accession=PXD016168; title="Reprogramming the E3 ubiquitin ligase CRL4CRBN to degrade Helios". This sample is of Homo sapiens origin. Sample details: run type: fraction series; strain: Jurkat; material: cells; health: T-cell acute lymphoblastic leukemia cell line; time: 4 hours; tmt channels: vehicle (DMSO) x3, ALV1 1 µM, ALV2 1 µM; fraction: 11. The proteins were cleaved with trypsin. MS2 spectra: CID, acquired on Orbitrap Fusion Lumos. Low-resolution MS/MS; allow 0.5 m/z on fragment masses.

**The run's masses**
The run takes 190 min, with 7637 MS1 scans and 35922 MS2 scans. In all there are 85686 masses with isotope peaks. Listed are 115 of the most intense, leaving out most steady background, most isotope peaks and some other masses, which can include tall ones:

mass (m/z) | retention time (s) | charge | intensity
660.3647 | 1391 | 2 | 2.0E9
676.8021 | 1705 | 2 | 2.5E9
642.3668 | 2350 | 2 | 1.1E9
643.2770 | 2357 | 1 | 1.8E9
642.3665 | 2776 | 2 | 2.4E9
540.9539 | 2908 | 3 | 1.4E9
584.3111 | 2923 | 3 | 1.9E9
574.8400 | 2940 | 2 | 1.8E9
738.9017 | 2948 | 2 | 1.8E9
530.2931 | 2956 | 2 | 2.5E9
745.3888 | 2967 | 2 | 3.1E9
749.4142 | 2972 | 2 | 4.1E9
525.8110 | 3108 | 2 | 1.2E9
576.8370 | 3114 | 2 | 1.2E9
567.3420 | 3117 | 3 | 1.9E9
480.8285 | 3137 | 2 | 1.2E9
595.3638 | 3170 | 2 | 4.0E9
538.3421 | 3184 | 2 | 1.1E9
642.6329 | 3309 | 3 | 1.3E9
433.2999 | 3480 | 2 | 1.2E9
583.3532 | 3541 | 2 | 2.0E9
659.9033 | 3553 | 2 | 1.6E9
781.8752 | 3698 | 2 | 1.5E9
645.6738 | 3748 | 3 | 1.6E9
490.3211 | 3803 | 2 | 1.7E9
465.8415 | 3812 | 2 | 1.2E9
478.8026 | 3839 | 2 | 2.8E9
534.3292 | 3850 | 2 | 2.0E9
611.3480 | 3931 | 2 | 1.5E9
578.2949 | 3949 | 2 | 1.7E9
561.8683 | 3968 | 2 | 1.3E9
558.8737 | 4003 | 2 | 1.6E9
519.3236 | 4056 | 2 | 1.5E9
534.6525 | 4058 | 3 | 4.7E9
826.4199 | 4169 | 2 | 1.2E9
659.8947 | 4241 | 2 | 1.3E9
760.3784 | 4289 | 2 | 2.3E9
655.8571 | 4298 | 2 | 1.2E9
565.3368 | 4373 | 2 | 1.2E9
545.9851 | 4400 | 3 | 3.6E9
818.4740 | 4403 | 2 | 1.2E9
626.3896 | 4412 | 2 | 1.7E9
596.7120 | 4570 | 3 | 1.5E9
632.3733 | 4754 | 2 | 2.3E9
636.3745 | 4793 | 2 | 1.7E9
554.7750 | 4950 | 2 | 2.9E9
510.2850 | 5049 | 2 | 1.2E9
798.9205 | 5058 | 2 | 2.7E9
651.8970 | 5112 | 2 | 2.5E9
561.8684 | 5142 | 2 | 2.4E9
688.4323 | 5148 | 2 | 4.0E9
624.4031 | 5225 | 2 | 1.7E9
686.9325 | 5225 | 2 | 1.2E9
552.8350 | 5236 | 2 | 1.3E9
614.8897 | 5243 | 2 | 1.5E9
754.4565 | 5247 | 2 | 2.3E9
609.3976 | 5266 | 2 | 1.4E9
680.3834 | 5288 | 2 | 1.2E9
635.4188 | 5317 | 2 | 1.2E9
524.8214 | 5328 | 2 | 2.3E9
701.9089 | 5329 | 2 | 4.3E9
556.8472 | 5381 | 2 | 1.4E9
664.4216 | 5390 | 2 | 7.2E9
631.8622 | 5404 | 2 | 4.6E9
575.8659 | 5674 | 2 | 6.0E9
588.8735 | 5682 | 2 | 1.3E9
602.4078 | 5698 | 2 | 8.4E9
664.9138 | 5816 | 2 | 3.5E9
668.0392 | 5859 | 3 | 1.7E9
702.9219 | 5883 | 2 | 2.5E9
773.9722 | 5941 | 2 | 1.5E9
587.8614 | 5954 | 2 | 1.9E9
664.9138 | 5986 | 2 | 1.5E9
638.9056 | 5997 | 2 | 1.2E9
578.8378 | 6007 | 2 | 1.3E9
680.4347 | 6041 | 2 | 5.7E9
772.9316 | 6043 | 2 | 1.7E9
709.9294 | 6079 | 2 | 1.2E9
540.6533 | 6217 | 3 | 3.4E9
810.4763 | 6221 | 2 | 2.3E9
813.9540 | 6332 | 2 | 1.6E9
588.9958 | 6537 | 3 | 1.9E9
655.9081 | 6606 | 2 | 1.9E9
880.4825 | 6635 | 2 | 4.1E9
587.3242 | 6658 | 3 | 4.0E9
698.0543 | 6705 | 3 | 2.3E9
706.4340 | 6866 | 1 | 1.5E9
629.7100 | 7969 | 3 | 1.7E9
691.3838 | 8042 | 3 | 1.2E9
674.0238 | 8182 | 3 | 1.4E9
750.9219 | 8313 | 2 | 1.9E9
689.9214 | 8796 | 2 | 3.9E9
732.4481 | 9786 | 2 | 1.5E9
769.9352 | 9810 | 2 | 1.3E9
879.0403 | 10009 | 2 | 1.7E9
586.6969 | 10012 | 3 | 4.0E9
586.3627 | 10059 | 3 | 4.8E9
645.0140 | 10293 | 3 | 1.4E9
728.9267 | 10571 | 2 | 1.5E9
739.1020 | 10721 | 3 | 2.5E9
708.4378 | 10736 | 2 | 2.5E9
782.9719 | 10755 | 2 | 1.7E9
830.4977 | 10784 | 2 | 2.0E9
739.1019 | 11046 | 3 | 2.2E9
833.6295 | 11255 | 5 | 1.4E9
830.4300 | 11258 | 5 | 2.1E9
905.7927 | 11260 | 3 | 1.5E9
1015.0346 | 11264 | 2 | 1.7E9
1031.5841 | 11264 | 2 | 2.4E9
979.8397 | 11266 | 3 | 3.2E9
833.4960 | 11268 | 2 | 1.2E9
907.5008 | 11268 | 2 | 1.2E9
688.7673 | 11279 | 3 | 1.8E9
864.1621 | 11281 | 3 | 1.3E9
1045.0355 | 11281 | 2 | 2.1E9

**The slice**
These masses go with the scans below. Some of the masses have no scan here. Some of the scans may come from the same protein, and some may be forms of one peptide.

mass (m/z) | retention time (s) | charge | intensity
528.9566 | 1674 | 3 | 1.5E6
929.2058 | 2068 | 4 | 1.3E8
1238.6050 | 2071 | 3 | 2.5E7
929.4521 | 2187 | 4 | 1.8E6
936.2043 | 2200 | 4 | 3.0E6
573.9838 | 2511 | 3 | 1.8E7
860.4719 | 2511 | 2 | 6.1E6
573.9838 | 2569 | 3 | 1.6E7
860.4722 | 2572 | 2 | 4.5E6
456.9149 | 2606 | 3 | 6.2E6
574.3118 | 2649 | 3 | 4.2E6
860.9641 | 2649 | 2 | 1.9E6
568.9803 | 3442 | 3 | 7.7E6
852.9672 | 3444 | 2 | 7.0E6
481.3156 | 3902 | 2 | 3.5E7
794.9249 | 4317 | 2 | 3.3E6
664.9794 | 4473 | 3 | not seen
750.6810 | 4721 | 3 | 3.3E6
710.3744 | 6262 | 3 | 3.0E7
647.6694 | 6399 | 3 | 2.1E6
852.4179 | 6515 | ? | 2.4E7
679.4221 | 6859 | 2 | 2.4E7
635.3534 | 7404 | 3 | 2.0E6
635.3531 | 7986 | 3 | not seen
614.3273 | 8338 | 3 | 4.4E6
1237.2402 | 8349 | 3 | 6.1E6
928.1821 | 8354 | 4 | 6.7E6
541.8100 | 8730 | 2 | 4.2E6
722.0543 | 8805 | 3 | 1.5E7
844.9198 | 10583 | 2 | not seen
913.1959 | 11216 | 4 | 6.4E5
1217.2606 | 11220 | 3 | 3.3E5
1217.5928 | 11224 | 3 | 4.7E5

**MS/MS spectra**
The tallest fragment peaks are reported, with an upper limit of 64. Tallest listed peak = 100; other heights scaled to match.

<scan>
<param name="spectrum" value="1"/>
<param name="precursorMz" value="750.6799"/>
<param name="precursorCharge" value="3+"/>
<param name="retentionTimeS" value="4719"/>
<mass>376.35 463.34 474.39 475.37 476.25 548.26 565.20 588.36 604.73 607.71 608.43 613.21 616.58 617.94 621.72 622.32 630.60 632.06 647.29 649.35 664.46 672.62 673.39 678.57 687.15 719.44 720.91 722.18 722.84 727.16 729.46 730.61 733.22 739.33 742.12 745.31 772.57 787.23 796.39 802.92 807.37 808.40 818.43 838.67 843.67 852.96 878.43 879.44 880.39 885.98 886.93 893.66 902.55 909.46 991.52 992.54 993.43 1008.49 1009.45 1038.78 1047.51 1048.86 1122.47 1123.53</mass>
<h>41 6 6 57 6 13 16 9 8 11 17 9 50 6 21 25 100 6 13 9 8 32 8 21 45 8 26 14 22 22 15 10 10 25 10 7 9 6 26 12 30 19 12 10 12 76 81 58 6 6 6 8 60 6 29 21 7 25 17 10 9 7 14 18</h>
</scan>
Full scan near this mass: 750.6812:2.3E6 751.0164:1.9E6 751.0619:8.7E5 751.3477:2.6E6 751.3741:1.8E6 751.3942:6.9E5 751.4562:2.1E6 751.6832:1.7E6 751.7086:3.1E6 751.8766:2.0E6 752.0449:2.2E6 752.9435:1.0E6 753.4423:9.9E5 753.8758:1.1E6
Top candidate: (tmt)-MLC(cam)QMDNHLAC(cam)VNC(cam)VR [0.99]
From: Protein HIRA (HIRA, P54198)
Labelled peaks: 474.39 -> b_2, 548.26 -> y_4, 565.20 -> y_9²⁺, 630.60 -> b_8²⁺, 647.29 -> y_5, 687.15 -> b_9²⁺, 722.84 -> b_10²⁺, 807.37 -> y_6, 808.40 -> y_6 M+1, 878.43 -> y_7, 879.44 -> y_7 M+1, 991.52 -> y_8, 992.54 -> y_8 M+1, 1008.49 -> b_6, 1009.45 -> b_6 M+1, 1038.78 -> b_15²⁺, 1122.47 -> b_7

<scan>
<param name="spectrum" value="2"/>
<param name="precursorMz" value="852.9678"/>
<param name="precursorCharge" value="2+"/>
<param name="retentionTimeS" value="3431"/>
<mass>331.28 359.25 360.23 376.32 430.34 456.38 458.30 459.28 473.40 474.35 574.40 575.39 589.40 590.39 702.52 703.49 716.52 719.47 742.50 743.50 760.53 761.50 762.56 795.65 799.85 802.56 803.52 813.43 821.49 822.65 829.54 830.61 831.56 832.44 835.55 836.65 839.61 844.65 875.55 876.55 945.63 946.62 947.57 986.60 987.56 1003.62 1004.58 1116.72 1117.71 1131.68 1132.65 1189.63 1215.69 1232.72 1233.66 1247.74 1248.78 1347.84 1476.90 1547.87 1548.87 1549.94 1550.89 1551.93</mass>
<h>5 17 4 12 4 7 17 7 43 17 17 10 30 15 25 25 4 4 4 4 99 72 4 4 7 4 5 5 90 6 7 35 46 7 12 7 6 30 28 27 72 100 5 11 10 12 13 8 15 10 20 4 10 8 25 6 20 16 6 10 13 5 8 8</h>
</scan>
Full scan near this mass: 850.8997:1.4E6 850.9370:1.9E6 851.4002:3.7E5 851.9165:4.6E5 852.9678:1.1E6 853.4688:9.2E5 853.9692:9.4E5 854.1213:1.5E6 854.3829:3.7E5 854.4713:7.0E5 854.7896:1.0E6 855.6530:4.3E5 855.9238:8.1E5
Top candidate: (tmt)-EVMLQN(deam)GETPK(tmt) [0.99]
From: Chromodomain-helicase-DNA-binding protein 4 (CHD4, Q14839)
Labelled peaks: 331.28 -> a_1, 359.25 -> b_1, 360.23 -> b_1 M+1, 376.32 -> y_1, 430.34 -> a_2, 456.38 -> y_2-NH3, 458.30 -> b_2, 459.28 -> b_2 M+1, 473.40 -> y_2, 474.35 -> y_2 M+1, 574.40 -> y_3, 589.40 -> b_3, 590.39 -> b_3 M+1, 702.52 -> b_4, 703.49 -> y_4, 742.50 -> y_5-H2O, 760.53 -> y_5, 802.56 -> a_5, 813.43 -> b_5-NH3, 830.61 -> b_5, 875.55 -> y_6, 945.63 -> b_6, 986.60 -> y_7-NH3, 1003.62 -> y_7, 1116.72 -> y_8, 1131.68 -> b_8, 1215.69 -> b_9-NH3, 1232.72 -> b_9, 1247.74 -> y_9

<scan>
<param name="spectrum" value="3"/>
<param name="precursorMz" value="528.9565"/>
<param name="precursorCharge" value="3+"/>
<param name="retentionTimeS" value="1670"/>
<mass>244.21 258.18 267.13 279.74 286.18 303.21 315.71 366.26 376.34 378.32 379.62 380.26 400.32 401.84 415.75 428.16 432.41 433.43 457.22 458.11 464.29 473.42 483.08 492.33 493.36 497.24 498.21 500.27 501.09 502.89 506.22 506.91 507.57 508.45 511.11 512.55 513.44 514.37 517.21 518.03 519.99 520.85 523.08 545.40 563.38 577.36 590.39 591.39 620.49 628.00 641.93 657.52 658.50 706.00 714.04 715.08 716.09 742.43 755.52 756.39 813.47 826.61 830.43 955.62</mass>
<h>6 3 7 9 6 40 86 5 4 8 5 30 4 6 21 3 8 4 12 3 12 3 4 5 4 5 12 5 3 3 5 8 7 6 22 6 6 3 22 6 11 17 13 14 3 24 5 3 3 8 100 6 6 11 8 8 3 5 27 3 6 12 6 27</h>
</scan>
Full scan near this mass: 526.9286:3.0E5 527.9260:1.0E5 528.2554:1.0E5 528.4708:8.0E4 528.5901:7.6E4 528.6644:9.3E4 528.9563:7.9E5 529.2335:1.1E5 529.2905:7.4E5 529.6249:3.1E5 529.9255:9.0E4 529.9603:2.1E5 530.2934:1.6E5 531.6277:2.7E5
Top candidate: (tmt)-REDEAPILEQR [0.99]
From: Zinc finger MYM-type protein 3 (ZMYM3, Q14202)
Labelled peaks: 303.21 -> y_2, 315.71 -> b_3²⁺, 378.32 -> y_6²⁺, 380.26 -> b_4²⁺, 415.75 -> b_5²⁺, 432.41 -> y_3, 464.29 -> b_6²⁺, 520.85 -> b_7²⁺, 523.08 -> precursor-H2O³⁺, 545.40 -> y_4, 577.36 -> b_8²⁺, 641.93 -> b_9²⁺, 658.50 -> y_5, 706.00 -> b_10²⁺, 742.43 -> b_4-NH3, 755.52 -> y_6, 756.39 -> y_6 M+1, 826.61 -> y_7, 830.43 -> b_5, 955.62 -> y_8

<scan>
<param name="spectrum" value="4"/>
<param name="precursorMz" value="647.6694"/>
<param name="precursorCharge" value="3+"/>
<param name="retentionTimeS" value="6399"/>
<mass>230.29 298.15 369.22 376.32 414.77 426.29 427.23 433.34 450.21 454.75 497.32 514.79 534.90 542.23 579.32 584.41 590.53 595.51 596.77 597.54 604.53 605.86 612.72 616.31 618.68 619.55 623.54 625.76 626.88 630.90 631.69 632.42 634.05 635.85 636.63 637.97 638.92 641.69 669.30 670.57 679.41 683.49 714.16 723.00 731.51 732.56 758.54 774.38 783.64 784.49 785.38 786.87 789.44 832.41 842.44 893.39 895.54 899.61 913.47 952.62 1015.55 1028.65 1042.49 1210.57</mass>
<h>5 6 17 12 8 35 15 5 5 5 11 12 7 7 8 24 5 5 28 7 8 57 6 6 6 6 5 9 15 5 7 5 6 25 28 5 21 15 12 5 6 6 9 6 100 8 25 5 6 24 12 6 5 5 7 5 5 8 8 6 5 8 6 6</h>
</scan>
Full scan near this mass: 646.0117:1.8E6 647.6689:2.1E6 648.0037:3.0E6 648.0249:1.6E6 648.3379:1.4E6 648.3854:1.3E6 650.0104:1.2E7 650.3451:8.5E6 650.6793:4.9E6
Top candidate: (tmt)-QLLFPAEEDN(deam)GAGPPR [0.95]
From: Rho guanine nucleotide exchange factor 1 (ARHGEF1, Q92888)
Labelled peaks: 369.22 -> y_3, 414.77 -> b_5²⁺, 426.29 -> y_4, 497.32 -> y_5, 579.32 -> b_8²⁺, 584.41 -> b_3, 596.77 -> y_12-H2O²⁺, 605.86 -> y_12²⁺, 641.69 -> precursor-H2O³⁺, 669.30 -> y_7, 679.41 -> y_13²⁺, 714.16 -> b_11-H2O²⁺, 723.00 -> b_11²⁺, 731.51 -> b_4, 732.56 -> b_4 M+1, 758.54 -> b_12²⁺, 784.49 -> y_8, 785.38 -> y_8 M+1, 899.61 -> b_6, 913.47 -> y_9, 1028.65 -> b_7, 1042.49 -> y_10, 1210.57 -> y_12

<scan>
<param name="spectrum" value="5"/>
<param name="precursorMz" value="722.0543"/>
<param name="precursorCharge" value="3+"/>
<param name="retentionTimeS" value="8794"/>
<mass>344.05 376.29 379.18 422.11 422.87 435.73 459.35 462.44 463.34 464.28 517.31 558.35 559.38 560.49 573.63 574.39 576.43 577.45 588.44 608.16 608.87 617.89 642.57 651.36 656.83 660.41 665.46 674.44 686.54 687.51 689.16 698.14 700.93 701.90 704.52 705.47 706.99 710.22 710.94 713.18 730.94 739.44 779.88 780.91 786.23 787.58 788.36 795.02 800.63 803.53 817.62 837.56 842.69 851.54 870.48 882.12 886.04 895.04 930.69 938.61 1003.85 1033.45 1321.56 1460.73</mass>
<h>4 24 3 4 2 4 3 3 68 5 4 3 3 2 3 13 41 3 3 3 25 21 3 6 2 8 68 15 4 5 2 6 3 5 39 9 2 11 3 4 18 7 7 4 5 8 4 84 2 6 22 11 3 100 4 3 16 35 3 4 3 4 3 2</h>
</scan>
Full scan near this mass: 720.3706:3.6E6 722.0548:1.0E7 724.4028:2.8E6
Top candidate: (tmt)-DC(cam)HDIYNSLLQLSK(tmt) [0.99]
From: Phosphatidylinositol-3,5-bisphosphate 3-phosphatase MTMR6 (MTMR6, Q9Y217)
Labelled peaks: 376.29 -> y_1, 379.18 -> b_4²⁺, 435.73 -> b_5²⁺, 463.34 -> y_2, 464.28 -> y_2 M+1, 517.31 -> b_6²⁺, 559.38 -> y_3-NH3, 574.39 -> b_7²⁺, 576.43 -> y_3, 577.45 -> y_3 M+1, 608.87 -> b_8-H2O²⁺, 617.89 -> b_8²⁺, 665.46 -> b_9-H2O²⁺, 674.44 -> b_9²⁺, 686.54 -> y_4-H2O, 687.51 -> y_4-NH3, 704.52 -> y_4, 705.47 -> y_4 M+1, 730.94 -> b_10²⁺, 795.02 -> b_11²⁺, 800.63 -> y_5-NH3, 817.62 -> y_5, 851.54 -> b_12²⁺, 870.48 -> b_5, 886.04 -> b_13-H2O²⁺, 895.04 -> b_13²⁺, 930.69 -> y_6, 1033.45 -> b_6, 1460.73 -> b_10

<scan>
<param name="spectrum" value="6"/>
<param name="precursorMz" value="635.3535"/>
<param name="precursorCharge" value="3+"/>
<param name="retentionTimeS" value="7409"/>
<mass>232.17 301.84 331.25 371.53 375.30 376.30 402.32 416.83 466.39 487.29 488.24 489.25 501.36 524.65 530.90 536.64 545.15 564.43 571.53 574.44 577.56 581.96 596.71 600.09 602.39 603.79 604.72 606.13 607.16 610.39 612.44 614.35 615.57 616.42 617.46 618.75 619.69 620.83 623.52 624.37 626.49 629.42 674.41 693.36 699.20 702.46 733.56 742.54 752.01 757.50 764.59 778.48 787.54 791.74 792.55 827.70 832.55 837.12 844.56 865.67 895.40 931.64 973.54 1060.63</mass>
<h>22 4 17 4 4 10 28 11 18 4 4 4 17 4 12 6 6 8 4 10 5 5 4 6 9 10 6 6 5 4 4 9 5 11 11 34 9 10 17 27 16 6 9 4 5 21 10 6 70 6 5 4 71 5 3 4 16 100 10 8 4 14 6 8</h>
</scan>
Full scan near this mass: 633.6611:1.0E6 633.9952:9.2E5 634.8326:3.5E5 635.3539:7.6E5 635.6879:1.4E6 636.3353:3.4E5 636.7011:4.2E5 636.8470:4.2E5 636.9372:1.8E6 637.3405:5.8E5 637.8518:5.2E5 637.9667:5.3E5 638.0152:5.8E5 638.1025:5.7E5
Top candidate: (tmt)-FVQEVVQ(deam)SQQVAVGR [0.99]
From: Rho guanine nucleotide exchange factor 1 (ARHGEF1, Q92888)
Labelled peaks: 232.17 -> y_2, 331.25 -> y_3, 402.32 -> y_4, 416.83 -> b_5²⁺, 466.39 -> b_6²⁺, 487.29 -> y_9²⁺, 501.36 -> y_5, 530.90 -> b_7²⁺, 574.44 -> b_8²⁺, 612.44 -> y_6-NH3, 702.46 -> b_10²⁺, 733.56 -> b_4, 752.01 -> b_11²⁺, 757.50 -> y_7, 764.59 -> y_14²⁺, 778.48 -> b_12-H2O²⁺, 787.54 -> b_12²⁺, 832.55 -> b_5, 837.12 -> b_13²⁺, 844.56 -> y_8, 865.67 -> b_14²⁺, 931.64 -> b_6, 973.54 -> y_9, 1060.63 -> b_7

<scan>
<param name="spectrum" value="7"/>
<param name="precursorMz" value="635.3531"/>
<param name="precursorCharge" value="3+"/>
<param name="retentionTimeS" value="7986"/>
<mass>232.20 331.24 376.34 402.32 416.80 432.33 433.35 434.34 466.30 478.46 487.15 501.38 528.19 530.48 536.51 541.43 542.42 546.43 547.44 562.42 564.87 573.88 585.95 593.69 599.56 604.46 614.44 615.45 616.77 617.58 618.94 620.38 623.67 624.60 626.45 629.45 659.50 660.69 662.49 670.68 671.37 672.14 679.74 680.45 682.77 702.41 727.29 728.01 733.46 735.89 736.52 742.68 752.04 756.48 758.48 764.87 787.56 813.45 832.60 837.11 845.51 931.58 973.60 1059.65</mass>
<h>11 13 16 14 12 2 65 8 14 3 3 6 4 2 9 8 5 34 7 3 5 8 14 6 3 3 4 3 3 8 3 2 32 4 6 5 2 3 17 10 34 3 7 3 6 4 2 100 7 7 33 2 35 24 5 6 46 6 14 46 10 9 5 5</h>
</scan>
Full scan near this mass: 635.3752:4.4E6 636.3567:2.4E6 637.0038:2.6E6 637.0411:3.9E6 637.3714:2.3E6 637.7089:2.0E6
Same precursor as scan 6, but 10 min later. A modification may sit on another residue here, which would move the fragments between the two sites. The peaks in common include that scan's b_11²⁺, b_12²⁺, b_13²⁺, y_2, y_3, y_4, y_5 and y_9.
Top candidate: (tmt)-FVQEVVQSQ(deam)QVAVGR [0.80]; alternatively (tmt)-FVQEVVQSQQ(deam)VAVGR [0.10]
From: Rho guanine nucleotide exchange factor 1 (ARHGEF1, Q92888)
Labelled peaks for the leading candidate: 232.20 -> y_2, 331.24 -> y_3, 402.32 -> y_4, 416.80 -> b_5²⁺, 466.30 -> b_6²⁺, 501.38 -> y_5, 530.48 -> b_7²⁺, 564.87 -> b_8-H2O²⁺, 573.88 -> b_8²⁺, 604.46 -> b_3, 702.41 -> b_10²⁺, 733.46 -> b_4, 752.04 -> b_11²⁺, 758.48 -> y_7, 787.56 -> b_12²⁺, 832.60 -> b_5, 837.11 -> b_13²⁺, 845.51 -> y_8, 931.58 -> b_6, 973.60 -> y_9, 1059.65 -> b_7

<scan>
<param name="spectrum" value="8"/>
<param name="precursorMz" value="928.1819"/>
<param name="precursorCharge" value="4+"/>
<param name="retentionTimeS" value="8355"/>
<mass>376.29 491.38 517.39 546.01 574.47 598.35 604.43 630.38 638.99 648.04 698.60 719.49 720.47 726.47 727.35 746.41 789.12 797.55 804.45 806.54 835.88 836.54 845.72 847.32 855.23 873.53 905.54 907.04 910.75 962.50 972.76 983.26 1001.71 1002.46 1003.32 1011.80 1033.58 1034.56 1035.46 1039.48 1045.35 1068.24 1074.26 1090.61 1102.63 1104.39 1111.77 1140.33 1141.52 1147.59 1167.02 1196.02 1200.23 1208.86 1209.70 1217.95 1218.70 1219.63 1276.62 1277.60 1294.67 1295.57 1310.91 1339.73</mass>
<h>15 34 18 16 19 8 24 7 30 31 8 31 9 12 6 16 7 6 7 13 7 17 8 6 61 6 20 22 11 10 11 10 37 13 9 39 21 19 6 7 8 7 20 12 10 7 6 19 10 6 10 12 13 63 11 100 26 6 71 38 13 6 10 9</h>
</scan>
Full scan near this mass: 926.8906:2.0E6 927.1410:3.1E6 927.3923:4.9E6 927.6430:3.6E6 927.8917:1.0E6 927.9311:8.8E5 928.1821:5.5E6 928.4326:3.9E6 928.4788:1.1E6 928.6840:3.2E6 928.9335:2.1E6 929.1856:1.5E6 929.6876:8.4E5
Top candidate: (tmt)-DGDTQTDAGGEPDSLGQQPTDTPYEWDLDK(tmt) [0.99]
From: 17S U2 SnRNP complex component HTATSF1 (HTATSF1, O43719)
Labelled peaks: 376.29 -> y_1, 491.38 -> y_2, 517.39 -> b_3, 574.47 -> b_10²⁺, 604.43 -> y_3, 638.99 -> b_11²⁺, 648.04 -> y_8²⁺, 698.60 -> y_9²⁺, 719.49 -> y_4, 720.47 -> y_4 M+1, 746.41 -> b_5, 806.54 -> y_11²⁺, 835.88 -> b_15-H2O²⁺, 847.32 -> b_6, 855.23 -> y_12²⁺, 873.53 -> b_16²⁺, 905.54 -> y_5, 962.50 -> b_7, 983.26 -> y_14²⁺, 1001.71 -> b_18²⁺, 1011.80 -> y_15²⁺, 1033.58 -> b_8, 1034.56 -> y_6, 1035.46 -> y_6 M+1, 1068.24 -> y_16²⁺, 1090.61 -> b_9, 1102.63 -> y_17-H2O²⁺, 1111.77 -> y_17²⁺, 1147.59 -> b_10, 1208.86 -> b_22²⁺, 1217.95 -> y_19²⁺, 1276.62 -> b_11, 1277.60 -> b_11 M+1, 1294.67 -> y_8, 1295.57 -> y_8 M+1, 1310.91 -> y_21²⁺

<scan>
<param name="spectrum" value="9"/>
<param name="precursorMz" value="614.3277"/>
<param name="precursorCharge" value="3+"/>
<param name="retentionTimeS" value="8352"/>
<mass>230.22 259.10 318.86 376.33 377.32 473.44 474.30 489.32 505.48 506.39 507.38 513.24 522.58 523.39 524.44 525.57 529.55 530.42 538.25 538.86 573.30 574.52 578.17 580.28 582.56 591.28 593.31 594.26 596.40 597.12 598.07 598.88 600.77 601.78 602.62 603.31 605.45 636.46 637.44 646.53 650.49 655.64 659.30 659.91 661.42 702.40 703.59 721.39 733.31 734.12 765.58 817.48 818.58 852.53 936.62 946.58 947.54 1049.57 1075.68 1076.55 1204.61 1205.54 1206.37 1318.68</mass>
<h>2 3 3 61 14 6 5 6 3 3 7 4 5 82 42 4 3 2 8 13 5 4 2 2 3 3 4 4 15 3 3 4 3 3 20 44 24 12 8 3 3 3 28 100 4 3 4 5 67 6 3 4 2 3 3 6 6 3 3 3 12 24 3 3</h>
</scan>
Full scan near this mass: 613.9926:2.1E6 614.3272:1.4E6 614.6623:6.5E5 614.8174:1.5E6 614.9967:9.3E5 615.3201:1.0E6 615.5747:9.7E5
Top candidate: unidentified

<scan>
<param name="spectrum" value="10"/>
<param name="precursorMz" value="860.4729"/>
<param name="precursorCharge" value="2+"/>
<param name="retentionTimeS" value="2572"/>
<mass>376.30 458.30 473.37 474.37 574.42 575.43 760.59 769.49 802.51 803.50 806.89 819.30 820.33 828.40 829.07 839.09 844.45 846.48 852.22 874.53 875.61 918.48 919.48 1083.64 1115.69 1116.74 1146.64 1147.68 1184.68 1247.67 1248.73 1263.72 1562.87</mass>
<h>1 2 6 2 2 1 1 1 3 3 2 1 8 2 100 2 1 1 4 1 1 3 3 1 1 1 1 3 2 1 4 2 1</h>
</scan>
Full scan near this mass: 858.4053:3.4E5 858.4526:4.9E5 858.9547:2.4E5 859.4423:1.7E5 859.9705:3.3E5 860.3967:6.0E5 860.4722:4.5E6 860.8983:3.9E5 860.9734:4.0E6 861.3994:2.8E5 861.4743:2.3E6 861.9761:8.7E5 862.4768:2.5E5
Compared with scan 2, this peptide measures about 15.01 Da heavier. The peaks in common include scan 2's b_2, y_1, y_2 and y_3. Moved by the same mass: scan 2's b_8 to 1146.64, b_9 to 1247.67.
Top candidate: (tmt)-EVM(ox)LQNGETPK(tmt) [0.99]
From: Chromodomain-helicase-DNA-binding protein 4 (CHD4, Q14839)
Labelled peaks: 376.30 -> y_1, 458.30 -> b_2, 473.37 -> y_2, 474.37 -> y_2 M+1, 574.42 -> y_3, 828.40 -> b_5-H2O, 846.48 -> b_5, 852.22 -> precursor-NH3²⁺, 1146.64 -> b_8, 1247.67 -> b_9

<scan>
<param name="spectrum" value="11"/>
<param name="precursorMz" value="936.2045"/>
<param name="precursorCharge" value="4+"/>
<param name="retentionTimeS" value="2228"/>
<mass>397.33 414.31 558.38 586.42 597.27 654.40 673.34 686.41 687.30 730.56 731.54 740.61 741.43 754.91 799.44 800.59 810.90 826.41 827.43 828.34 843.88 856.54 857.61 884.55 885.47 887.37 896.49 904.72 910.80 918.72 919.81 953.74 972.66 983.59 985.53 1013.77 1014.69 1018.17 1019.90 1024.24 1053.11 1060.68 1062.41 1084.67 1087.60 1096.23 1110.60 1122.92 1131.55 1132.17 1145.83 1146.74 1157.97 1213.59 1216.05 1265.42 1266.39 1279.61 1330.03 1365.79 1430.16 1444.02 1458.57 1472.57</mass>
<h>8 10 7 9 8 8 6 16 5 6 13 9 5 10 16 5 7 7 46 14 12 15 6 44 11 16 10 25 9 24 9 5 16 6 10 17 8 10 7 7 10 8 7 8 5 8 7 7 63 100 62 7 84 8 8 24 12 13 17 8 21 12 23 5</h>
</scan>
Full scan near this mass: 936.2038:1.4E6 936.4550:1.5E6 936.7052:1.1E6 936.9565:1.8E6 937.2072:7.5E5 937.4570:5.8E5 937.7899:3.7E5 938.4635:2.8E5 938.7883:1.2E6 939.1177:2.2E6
Top candidate: (tmt)-SSPGQPEAGPEGAQERPSQAAPAVEAEGPGSS(fo)QAPR [0.65]; alternatively (tmt)-SSPGQPEAGPEGAQERPSQAAPAVEAEGPGS(fo)SQAPR [0.20]
From: Alpha-taxilin (TXLNA, P40222)
Labelled peaks for the leading candidate: 414.31 -> y_8²⁺, 558.38 -> b_4, 586.42 -> y_5, 673.34 -> y_6, 686.41 -> b_5, 687.30 -> b_5 M+1, 730.56 -> y_7, 827.43 -> y_8, 828.34 -> y_8 M+1, 884.55 -> y_9, 885.47 -> y_9 M+1, 904.72 -> b_16²⁺, 983.59 -> b_8, 1060.68 -> b_19²⁺, 1062.41 -> y_32³⁺, 1084.67 -> y_11, 1096.23 -> b_20²⁺, 1110.60 -> y_22²⁺, 1131.55 -> b_21²⁺, 1213.59 -> y_12, 1216.05 -> b_23²⁺, 1265.42 -> b_24²⁺, 1330.03 -> b_25²⁺, 1430.16 -> b_27²⁺, 1458.57 -> b_28²⁺

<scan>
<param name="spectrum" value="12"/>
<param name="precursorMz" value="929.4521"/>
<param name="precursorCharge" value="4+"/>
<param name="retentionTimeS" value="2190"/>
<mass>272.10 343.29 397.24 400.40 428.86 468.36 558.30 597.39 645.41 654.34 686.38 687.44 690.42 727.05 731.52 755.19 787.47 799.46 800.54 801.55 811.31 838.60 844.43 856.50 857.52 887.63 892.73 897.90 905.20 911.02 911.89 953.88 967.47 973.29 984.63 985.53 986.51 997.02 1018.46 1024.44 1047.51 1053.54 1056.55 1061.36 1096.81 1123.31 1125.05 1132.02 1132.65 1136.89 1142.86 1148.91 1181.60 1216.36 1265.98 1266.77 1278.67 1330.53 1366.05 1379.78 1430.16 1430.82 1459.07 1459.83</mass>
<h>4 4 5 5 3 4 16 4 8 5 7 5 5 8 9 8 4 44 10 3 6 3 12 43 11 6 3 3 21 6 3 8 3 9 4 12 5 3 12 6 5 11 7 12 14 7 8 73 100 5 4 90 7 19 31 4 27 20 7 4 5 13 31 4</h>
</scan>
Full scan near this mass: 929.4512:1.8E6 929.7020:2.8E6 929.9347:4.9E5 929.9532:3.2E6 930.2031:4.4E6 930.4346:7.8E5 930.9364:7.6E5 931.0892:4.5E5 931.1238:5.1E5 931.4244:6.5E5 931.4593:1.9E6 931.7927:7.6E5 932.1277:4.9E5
Top candidate: (tmt)-SSPGQ(deam)PEAGPEGAQERPSQAAPAVEAEGPGSSQAPR [0.60]; alternatively (tmt)-SSPGQPEAGPEGAQ(deam)ERPSQAAPAVEAEGPGSSQAPR [0.15]; alternatively (tmt)-SSPGQPEAGPEGAQER(cit)PSQAAPAVEAEGPGSSQAPR [0.10]
From: Alpha-taxilin (TXLNA, P40222)
Labelled peaks for the leading candidate: 272.10 -> y_2, 343.29 -> y_3, 400.40 -> y_8²⁺, 428.86 -> y_9²⁺, 558.30 -> y_5, 645.41 -> y_6, 687.44 -> b_5, 727.05 -> y_15²⁺, 731.52 -> y_22³⁺, 799.46 -> y_8, 800.54 -> y_8 M+1, 856.50 -> y_9, 857.52 -> y_9 M+1, 953.88 -> y_20²⁺ or b_17²⁺, 984.63 -> b_8, 985.53 -> y_10, 986.51 -> y_10 M+1, 997.02 -> b_18²⁺, 1024.44 -> b_9-NH3, 1053.54 -> y_32³⁺, 1056.55 -> y_11, 1061.36 -> b_19²⁺, 1096.81 -> y_22²⁺ or b_20²⁺, 1132.02 -> b_21²⁺, 1216.36 -> b_23²⁺, 1265.98 -> b_24²⁺, 1330.53 -> b_25²⁺, 1430.16 -> b_27²⁺, 1459.07 -> b_28²⁺

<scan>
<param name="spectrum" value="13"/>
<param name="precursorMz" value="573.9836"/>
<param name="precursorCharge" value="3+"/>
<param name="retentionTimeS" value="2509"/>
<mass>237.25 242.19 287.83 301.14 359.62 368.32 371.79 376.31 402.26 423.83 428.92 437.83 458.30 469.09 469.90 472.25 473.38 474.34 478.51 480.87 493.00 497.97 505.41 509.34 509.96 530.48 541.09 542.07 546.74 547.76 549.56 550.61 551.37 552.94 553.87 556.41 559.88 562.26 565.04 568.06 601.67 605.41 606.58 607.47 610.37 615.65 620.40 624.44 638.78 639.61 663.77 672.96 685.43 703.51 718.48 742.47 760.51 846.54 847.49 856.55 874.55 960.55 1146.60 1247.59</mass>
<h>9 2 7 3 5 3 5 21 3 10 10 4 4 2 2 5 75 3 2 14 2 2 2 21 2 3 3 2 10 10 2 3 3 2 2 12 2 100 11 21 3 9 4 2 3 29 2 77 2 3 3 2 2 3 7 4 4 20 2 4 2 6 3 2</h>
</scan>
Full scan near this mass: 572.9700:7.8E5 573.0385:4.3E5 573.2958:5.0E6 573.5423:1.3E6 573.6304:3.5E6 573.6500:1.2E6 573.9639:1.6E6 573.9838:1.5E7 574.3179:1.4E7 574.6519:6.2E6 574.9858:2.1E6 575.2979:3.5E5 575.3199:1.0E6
Same neutral mass as scan 10, at another charge. Shared peaks include scan 10's b_2, b_5, b_8, b_9, y_1 and y_2.
Top candidate: (tmt)-EVM(ox)LQNGETPK(tmt) [0.99]
From: Chromodomain-helicase-DNA-binding protein 4 (CHD4, Q14839)
Labelled peaks: 237.25 -> y_2²⁺, 287.83 -> y_3²⁺, 371.79 -> y_5-H2O²⁺, 376.31 -> y_1, 423.83 -> b_5²⁺, 428.92 -> y_6-H2O²⁺, 437.83 -> y_6²⁺, 458.30 -> b_2, 473.38 -> y_2, 474.34 -> y_2 M+1, 480.87 -> b_6²⁺, 509.34 -> b_7²⁺, 556.41 -> y_3-H2O, 565.04 -> b_8-H2O²⁺, 568.06 -> precursor-H2O³⁺, 605.41 -> b_3, 606.58 -> b_3 M+1, 615.65 -> b_9-H2O²⁺, 624.44 -> b_9²⁺, 685.43 -> y_4-H2O, 703.51 -> y_4, 718.48 -> b_4, 742.47 -> y_5-H2O, 760.51 -> y_5, 846.54 -> b_5, 847.49 -> b_5 M+1, 856.55 -> y_6-H2O, 874.55 -> y_6, 960.55 -> b_6, 1146.60 -> b_8, 1247.59 -> b_9

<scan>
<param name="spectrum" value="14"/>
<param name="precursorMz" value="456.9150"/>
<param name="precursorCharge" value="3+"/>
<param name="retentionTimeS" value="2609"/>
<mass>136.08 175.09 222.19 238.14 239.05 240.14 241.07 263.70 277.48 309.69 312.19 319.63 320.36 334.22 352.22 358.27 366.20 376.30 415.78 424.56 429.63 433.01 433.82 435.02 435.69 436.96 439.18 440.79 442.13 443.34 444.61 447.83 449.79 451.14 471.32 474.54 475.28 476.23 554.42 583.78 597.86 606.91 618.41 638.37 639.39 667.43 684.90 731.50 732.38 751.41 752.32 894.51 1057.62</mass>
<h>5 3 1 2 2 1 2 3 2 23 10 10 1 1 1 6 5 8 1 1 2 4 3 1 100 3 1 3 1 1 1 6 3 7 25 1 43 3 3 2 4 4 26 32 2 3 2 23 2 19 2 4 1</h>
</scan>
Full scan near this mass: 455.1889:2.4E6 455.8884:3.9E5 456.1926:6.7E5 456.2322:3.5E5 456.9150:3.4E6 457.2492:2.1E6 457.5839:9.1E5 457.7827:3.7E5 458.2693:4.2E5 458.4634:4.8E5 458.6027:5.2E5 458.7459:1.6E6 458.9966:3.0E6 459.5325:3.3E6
Top candidate: (tmt)-QLM(ox)LYYHR [0.99]
From: Cilia- and flagella-associated protein 298 (CFAP298, P57076)
Labelled peaks: 136.08 -> Imm-Y, 175.09 -> y_1, 238.14 -> y_3²⁺, 309.69 -> b_3²⁺, 312.19 -> y_2, 319.63 -> y_4²⁺, 358.27 -> b_1, 366.20 -> b_4²⁺, 376.30 -> y_5²⁺, 440.79 -> y_6-H2O²⁺, 447.83 -> b_5²⁺, 449.79 -> y_6²⁺, 451.14 -> precursor-H2O³⁺, 471.32 -> b_2, 475.28 -> y_3, 476.23 -> y_3 M+1, 597.86 -> b_7²⁺, 618.41 -> b_3, 638.37 -> y_4, 639.39 -> y_4 M+1, 731.50 -> b_4, 732.38 -> b_4 M+1, 751.41 -> y_5, 752.32 -> y_5 M+1, 894.51 -> b_5, 1057.62 -> b_6

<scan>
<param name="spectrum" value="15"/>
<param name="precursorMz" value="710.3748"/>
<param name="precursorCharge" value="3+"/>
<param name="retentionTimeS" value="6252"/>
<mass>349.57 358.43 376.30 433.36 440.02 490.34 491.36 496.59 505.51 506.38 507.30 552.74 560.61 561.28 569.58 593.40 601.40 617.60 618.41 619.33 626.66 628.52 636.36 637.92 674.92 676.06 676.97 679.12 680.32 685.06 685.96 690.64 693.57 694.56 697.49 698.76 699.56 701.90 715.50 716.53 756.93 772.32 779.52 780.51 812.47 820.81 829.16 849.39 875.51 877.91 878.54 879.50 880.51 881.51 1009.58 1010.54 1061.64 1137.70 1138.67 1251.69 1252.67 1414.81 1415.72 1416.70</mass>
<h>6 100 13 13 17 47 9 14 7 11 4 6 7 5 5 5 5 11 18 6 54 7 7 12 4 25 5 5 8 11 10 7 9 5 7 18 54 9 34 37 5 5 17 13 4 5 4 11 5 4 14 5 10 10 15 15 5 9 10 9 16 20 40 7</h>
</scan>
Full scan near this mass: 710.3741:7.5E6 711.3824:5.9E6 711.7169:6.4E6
Top candidate: (tmt)-YISWTEQNYPQGGK(tmt) [0.99]
From: Mitotic checkpoint serine/threonine-protein kinase BUB1 beta (BUB1B, O60566)
Labelled peaks: 358.43 -> y_5²⁺, 376.30 -> y_1, 433.36 -> y_2, 440.02 -> y_6²⁺, 490.34 -> y_3, 491.36 -> y_3 M+1, 506.38 -> b_2, 507.30 -> b_2 M+1, 569.58 -> b_7²⁺, 593.40 -> b_3, 601.40 -> y_4-NH3, 617.60 -> b_8-H2O²⁺, 618.41 -> y_4, 619.33 -> y_4 M+1, 626.66 -> b_8²⁺, 676.06 -> y_10²⁺, 697.49 -> y_5-H2O, 715.50 -> y_5, 779.52 -> b_4, 812.47 -> y_12²⁺, 849.39 -> b_12²⁺, 878.54 -> y_6, 879.50 -> y_6 M+1, 880.51 -> b_5, 1009.58 -> b_6, 1137.70 -> b_7, 1251.69 -> b_8, 1414.81 -> b_9

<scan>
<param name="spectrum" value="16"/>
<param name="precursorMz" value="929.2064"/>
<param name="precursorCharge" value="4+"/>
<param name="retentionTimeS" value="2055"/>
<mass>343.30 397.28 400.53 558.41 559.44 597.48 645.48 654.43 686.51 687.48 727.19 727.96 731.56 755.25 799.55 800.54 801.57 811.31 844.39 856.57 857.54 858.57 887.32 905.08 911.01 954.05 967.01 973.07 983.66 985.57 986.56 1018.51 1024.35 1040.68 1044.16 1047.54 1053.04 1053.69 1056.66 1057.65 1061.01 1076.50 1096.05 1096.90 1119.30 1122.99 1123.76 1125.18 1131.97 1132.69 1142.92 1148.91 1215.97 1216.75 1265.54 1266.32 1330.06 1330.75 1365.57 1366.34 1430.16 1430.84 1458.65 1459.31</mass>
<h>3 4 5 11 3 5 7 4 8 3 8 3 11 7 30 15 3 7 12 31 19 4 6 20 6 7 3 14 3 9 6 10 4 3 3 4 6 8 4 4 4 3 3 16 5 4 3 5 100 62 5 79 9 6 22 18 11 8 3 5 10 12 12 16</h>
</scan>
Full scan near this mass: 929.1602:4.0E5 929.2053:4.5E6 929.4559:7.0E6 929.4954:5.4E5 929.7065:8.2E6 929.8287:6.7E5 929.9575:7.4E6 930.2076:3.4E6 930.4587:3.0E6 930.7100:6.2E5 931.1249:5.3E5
Top candidate: (tmt)-SSPGQPEAGPEGAQERPSQAAPAVEAEGPGSSQAPR [0.99]
From: Alpha-taxilin (TXLNA, P40222)
Labelled peaks: 343.30 -> y_3, 558.41 -> y_5 or b_4, 645.48 -> y_6, 686.51 -> b_5, 687.48 -> b_5 M+1, 731.56 -> y_22³⁺, 799.55 -> y_8, 800.54 -> y_8 M+1, 856.57 -> y_9, 857.54 -> y_9 M+1, 954.05 -> y_20²⁺, 983.66 -> b_8, 985.57 -> y_10, 986.56 -> y_10 M+1, 1040.68 -> b_9, 1056.66 -> y_11, 1096.90 -> y_22²⁺, 1131.97 -> b_21²⁺, 1215.97 -> b_23²⁺ or y_25-H2O²⁺, 1265.54 -> b_24²⁺, 1330.06 -> b_25²⁺, 1366.34 -> y_28²⁺, 1430.16 -> b_27²⁺, 1458.65 -> b_28²⁺

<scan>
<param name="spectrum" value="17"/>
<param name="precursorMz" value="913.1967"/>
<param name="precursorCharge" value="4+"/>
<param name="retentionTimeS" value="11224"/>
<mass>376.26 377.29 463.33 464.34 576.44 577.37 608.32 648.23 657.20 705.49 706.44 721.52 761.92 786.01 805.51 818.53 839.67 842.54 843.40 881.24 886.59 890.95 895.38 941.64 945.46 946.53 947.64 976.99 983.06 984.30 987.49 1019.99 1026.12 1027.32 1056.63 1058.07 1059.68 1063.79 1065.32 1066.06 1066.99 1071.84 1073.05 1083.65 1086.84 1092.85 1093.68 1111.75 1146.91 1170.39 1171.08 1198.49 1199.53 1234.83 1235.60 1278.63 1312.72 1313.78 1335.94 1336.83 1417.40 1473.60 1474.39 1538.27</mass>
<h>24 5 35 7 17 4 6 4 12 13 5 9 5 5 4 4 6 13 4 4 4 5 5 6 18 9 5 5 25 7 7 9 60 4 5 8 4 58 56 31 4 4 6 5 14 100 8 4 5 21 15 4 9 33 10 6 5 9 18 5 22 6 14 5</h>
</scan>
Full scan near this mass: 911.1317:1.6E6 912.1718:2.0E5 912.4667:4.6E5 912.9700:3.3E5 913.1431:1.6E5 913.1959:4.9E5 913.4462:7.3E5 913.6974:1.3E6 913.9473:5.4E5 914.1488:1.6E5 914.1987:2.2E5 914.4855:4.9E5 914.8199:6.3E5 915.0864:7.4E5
Top candidate: (tmt)-AC(cam)GTVADC(cam)TFEELC(cam)ERPLGASDYLELSK(tmt) [0.90]
From: AFG1-like ATPase (AFG1L, Q8WV93)
Labelled peaks: 376.26 -> y_1, 377.29 -> y_1 M+1, 463.33 -> y_2, 464.34 -> y_2 M+1, 576.44 -> y_3, 577.37 -> y_3 M+1, 705.49 -> y_4, 706.44 -> y_4 M+1, 721.52 -> b_11²⁺, 818.53 -> y_5, 839.67 -> y_13²⁺, 842.54 -> b_13²⁺, 886.59 -> b_7-H2O, 1058.07 -> y_26-H2O³⁺, 1063.79 -> y_26³⁺, 1065.32 -> b_16²⁺, 1170.39 -> b_18²⁺, 1198.49 -> b_19²⁺, 1312.72 -> b_10

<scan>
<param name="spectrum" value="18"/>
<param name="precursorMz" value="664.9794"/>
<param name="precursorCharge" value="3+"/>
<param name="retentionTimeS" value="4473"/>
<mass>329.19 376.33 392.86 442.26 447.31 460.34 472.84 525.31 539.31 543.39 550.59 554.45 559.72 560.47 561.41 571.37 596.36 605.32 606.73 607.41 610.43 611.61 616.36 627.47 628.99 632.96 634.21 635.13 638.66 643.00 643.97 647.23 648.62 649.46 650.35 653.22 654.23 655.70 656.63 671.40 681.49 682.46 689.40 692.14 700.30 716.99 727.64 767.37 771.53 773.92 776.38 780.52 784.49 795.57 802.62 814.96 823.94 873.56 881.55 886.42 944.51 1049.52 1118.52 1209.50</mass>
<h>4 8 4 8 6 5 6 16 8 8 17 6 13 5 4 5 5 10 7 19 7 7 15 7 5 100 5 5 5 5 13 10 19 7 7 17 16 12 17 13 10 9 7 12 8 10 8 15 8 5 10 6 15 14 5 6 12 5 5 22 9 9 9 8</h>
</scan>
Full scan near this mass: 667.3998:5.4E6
Top candidate: unknown

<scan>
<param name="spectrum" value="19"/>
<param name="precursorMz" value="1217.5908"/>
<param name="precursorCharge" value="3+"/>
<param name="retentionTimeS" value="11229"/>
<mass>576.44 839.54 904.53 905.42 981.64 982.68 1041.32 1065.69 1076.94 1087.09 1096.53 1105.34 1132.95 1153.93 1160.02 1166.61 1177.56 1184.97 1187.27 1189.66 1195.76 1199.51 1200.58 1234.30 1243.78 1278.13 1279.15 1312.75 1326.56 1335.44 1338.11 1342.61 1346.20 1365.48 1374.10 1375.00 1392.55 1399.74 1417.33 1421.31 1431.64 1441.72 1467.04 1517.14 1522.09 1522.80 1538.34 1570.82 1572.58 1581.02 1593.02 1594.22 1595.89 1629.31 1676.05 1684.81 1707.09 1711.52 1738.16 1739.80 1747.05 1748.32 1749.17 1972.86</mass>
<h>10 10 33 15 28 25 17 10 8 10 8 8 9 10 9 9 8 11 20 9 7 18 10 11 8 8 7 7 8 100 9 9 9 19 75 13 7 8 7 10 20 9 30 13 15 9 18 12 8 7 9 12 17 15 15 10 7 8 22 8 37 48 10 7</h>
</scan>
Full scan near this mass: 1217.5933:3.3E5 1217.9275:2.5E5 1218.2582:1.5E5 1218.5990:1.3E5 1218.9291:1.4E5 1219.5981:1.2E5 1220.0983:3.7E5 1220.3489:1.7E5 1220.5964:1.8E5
Top candidate: no reliable match

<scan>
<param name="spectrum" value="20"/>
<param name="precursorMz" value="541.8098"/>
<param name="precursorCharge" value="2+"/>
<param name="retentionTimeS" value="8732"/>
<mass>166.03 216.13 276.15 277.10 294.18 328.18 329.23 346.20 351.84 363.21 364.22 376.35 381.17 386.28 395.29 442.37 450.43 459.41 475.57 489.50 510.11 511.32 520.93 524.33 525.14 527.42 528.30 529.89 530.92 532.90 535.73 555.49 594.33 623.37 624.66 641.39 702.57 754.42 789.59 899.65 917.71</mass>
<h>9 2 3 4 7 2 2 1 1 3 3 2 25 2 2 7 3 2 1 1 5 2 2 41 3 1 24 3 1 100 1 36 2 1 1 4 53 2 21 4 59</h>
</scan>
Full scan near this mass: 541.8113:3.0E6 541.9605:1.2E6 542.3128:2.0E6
Top candidate: (tmt)-VLIFSQM(ox) [0.65]; alternatively (tmt)-VLLFSQM(ox) [0.35]
From: Chromodomain-helicase-DNA-binding protein 4 (CHD4, Q14839) (or a close relative)
Labelled peaks for the leading candidate: 166.03 -> y_1, 276.15 -> y_2-H2O, 277.10 -> y_2-NH3, 294.18 -> y_2, 329.23 -> b_1, 363.21 -> y_3-H2O, 364.22 -> y_3-NH3, 381.17 -> y_3, 442.37 -> b_2, 528.30 -> y_4, 532.90 -> precursor-H2O²⁺, 555.49 -> b_3, 641.39 -> y_5, 702.57 -> b_4, 789.59 -> b_5, 899.65 -> b_6-H2O, 917.71 -> b_6

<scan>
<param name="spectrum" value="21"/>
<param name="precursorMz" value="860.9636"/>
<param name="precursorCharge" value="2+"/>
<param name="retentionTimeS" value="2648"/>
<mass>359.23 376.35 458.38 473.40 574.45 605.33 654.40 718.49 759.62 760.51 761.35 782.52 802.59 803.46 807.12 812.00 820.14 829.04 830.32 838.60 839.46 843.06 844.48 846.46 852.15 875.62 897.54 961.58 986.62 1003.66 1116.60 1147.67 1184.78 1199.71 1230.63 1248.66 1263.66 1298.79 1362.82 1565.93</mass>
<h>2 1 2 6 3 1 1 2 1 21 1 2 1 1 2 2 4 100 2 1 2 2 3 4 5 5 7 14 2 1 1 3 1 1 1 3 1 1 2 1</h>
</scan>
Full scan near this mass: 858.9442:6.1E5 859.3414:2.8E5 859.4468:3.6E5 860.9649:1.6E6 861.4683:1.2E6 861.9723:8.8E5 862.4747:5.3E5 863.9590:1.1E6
Against scan 10, this peptide measures about 0.98 Da heavier. Shared peaks include scan 10's b_2, b_5, y_1, y_2 and y_3.
Top candidate: (tmt)-EVM(ox)LQN(deam)GETPK(tmt) [0.99]
From: Chromodomain-helicase-DNA-binding protein 4 (CHD4, Q14839)
Labelled peaks: 376.35 -> y_1, 458.38 -> b_2, 473.40 -> y_2, 574.45 -> y_3, 718.49 -> b_4, 760.51 -> y_5, 761.35 -> y_5 M+1, 846.46 -> b_5, 852.15 -> precursor-H2O²⁺, 875.62 -> y_6, 961.58 -> b_6, 986.62 -> y_7-NH3, 1147.67 -> b_8, 1230.63 -> b_9-H2O, 1248.66 -> b_9

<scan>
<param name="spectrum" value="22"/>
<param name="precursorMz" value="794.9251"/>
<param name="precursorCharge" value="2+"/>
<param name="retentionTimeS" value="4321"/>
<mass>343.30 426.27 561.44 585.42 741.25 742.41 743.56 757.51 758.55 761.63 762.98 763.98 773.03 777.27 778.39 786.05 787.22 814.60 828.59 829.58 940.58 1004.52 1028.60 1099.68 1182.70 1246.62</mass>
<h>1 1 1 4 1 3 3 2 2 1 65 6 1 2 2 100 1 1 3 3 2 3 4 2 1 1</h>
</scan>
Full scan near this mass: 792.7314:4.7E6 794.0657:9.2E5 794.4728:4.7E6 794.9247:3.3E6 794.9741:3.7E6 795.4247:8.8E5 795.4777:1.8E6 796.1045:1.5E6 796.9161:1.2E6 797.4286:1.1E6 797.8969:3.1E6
Top candidate: (tmt)-LM(ox)APGC(cam)EPLTVR [0.90]
From: L-fucose kinase (FCSK, Q8N0W3)
Labelled peaks: 343.30 -> b_1, 585.42 -> y_5, 786.05 -> precursor-H2O²⁺, 1004.52 -> b_7, 1028.60 -> y_9

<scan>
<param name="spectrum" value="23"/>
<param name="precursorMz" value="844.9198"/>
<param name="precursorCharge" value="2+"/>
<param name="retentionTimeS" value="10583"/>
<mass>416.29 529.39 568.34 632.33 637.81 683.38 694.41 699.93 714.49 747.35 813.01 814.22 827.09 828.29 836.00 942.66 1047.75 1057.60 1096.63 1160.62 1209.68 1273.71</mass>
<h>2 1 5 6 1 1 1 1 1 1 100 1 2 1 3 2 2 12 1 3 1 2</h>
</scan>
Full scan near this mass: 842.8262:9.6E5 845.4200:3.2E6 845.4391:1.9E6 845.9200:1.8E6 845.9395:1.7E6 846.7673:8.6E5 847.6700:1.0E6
Top candidate: (tmt)-WLGGAVEDYFM(ox)R [0.99]
From: Pre-rRNA-processing protein TSR2 homolog (TSR2, Q969E8)
Labelled peaks: 416.29 -> b_1, 529.39 -> b_2, 568.34 -> b_3-H2O, 632.33 -> y_4, 714.49 -> b_5, 747.35 -> y_5, 836.00 -> precursor-H2O²⁺, 1057.60 -> b_8, 1160.62 -> y_10

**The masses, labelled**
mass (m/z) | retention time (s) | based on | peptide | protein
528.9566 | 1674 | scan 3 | (tmt)-REDEAPILEQR | ZMYM3
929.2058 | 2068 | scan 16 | (tmt)-SSPGQPEAGPEGAQERPSQAAPAVEAEGPGSSQAPR | TXLNA
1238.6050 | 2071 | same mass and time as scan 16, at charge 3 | (tmt)-SSPGQPEAGPEGAQERPSQAAPAVEAEGPGSSQAPR | TXLNA
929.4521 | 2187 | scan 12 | (tmt)-SSPGQ(deam)PEAGPEGAQERPSQAAPAVEAEGPGSSQAPR (site uncertain) | TXLNA
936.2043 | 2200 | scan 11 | (tmt)-SSPGQPEAGPEGAQERPSQAAPAVEAEGPGSS(fo)QAPR (site uncertain) | TXLNA
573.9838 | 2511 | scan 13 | (tmt)-EVM(ox)LQNGETPK(tmt) | CHD4
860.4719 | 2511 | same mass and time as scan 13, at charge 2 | (tmt)-EVM(ox)LQNGETPK(tmt) | CHD4
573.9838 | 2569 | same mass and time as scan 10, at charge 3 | (tmt)-EVM(ox)LQNGETPK(tmt) | CHD4
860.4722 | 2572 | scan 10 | (tmt)-EVM(ox)LQNGETPK(tmt) | CHD4
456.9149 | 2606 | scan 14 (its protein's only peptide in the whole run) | (tmt)-QLM(ox)LYYHR | CFAP298 (rests on one peptide)
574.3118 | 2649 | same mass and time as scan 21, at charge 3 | (tmt)-EVM(ox)LQN(deam)GETPK(tmt) | CHD4
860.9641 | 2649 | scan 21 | (tmt)-EVM(ox)LQN(deam)GETPK(tmt) | CHD4
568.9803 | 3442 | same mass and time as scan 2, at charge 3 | (tmt)-EVMLQN(deam)GETPK(tmt) | CHD4
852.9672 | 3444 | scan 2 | (tmt)-EVMLQN(deam)GETPK(tmt) | CHD4
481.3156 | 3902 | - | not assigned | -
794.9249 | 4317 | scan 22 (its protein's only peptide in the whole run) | (tmt)-LM(ox)APGC(cam)EPLTVR | FCSK (rests on one peptide)
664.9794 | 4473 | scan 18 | not assigned | -
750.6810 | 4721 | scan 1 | (tmt)-MLC(cam)QMDNHLAC(cam)VNC(cam)VR | HIRA
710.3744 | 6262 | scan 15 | (tmt)-YISWTEQNYPQGGK(tmt) | BUB1B
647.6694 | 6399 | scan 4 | (tmt)-QLLFPAEEDN(deam)GAGPPR | ARHGEF1
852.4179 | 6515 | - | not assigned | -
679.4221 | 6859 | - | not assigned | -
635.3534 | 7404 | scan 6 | (tmt)-FVQEVVQ(deam)SQQVAVGR | ARHGEF1
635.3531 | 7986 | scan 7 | (tmt)-FVQEVVQSQ(deam)QVAVGR (site uncertain) | ARHGEF1
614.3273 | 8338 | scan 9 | not assigned | -
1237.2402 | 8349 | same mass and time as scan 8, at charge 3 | (tmt)-DGDTQTDAGGEPDSLGQQPTDTPYEWDLDK(tmt) | HTATSF1
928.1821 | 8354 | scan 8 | (tmt)-DGDTQTDAGGEPDSLGQQPTDTPYEWDLDK(tmt) | HTATSF1
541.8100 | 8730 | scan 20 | (tmt)-VLIFSQM(ox) (I or L uncertain) | CHD4 (or a close relative)
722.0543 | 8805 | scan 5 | (tmt)-DC(cam)HDIYNSLLQLSK(tmt) | MTMR6
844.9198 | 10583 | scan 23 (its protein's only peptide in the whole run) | (tmt)-WLGGAVEDYFM(ox)R | TSR2 (rests on one peptide)
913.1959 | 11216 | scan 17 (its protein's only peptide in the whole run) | (tmt)-AC(cam)GTVADC(cam)TFEELC(cam)ERPLGASDYLELSK(tmt) | AFG1L (rests on one peptide)
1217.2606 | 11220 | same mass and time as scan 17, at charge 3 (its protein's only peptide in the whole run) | (tmt)-AC(cam)GTVADC(cam)TFEELC(cam)ERPLGASDYLELSK(tmt) | AFG1L (rests on one peptide)
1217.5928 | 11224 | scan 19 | not assigned | -

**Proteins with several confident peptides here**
- Scans 2, 10, 13, 20 and 21: 2 peptides of Chromodomain-helicase-DNA-binding protein 4 (CHD4, Q14839). These scans cover residues 1069-1075 and 1671-1681 of its 1912 residues. 1 of the peptides could also come from a close relative.
- Scans 4, 6 and 7: 2 peptides of Rho guanine nucleotide exchange factor 1 (ARHGEF1, Q92888). These scans cover residues 138-152 and 836-851 of its 912 residues.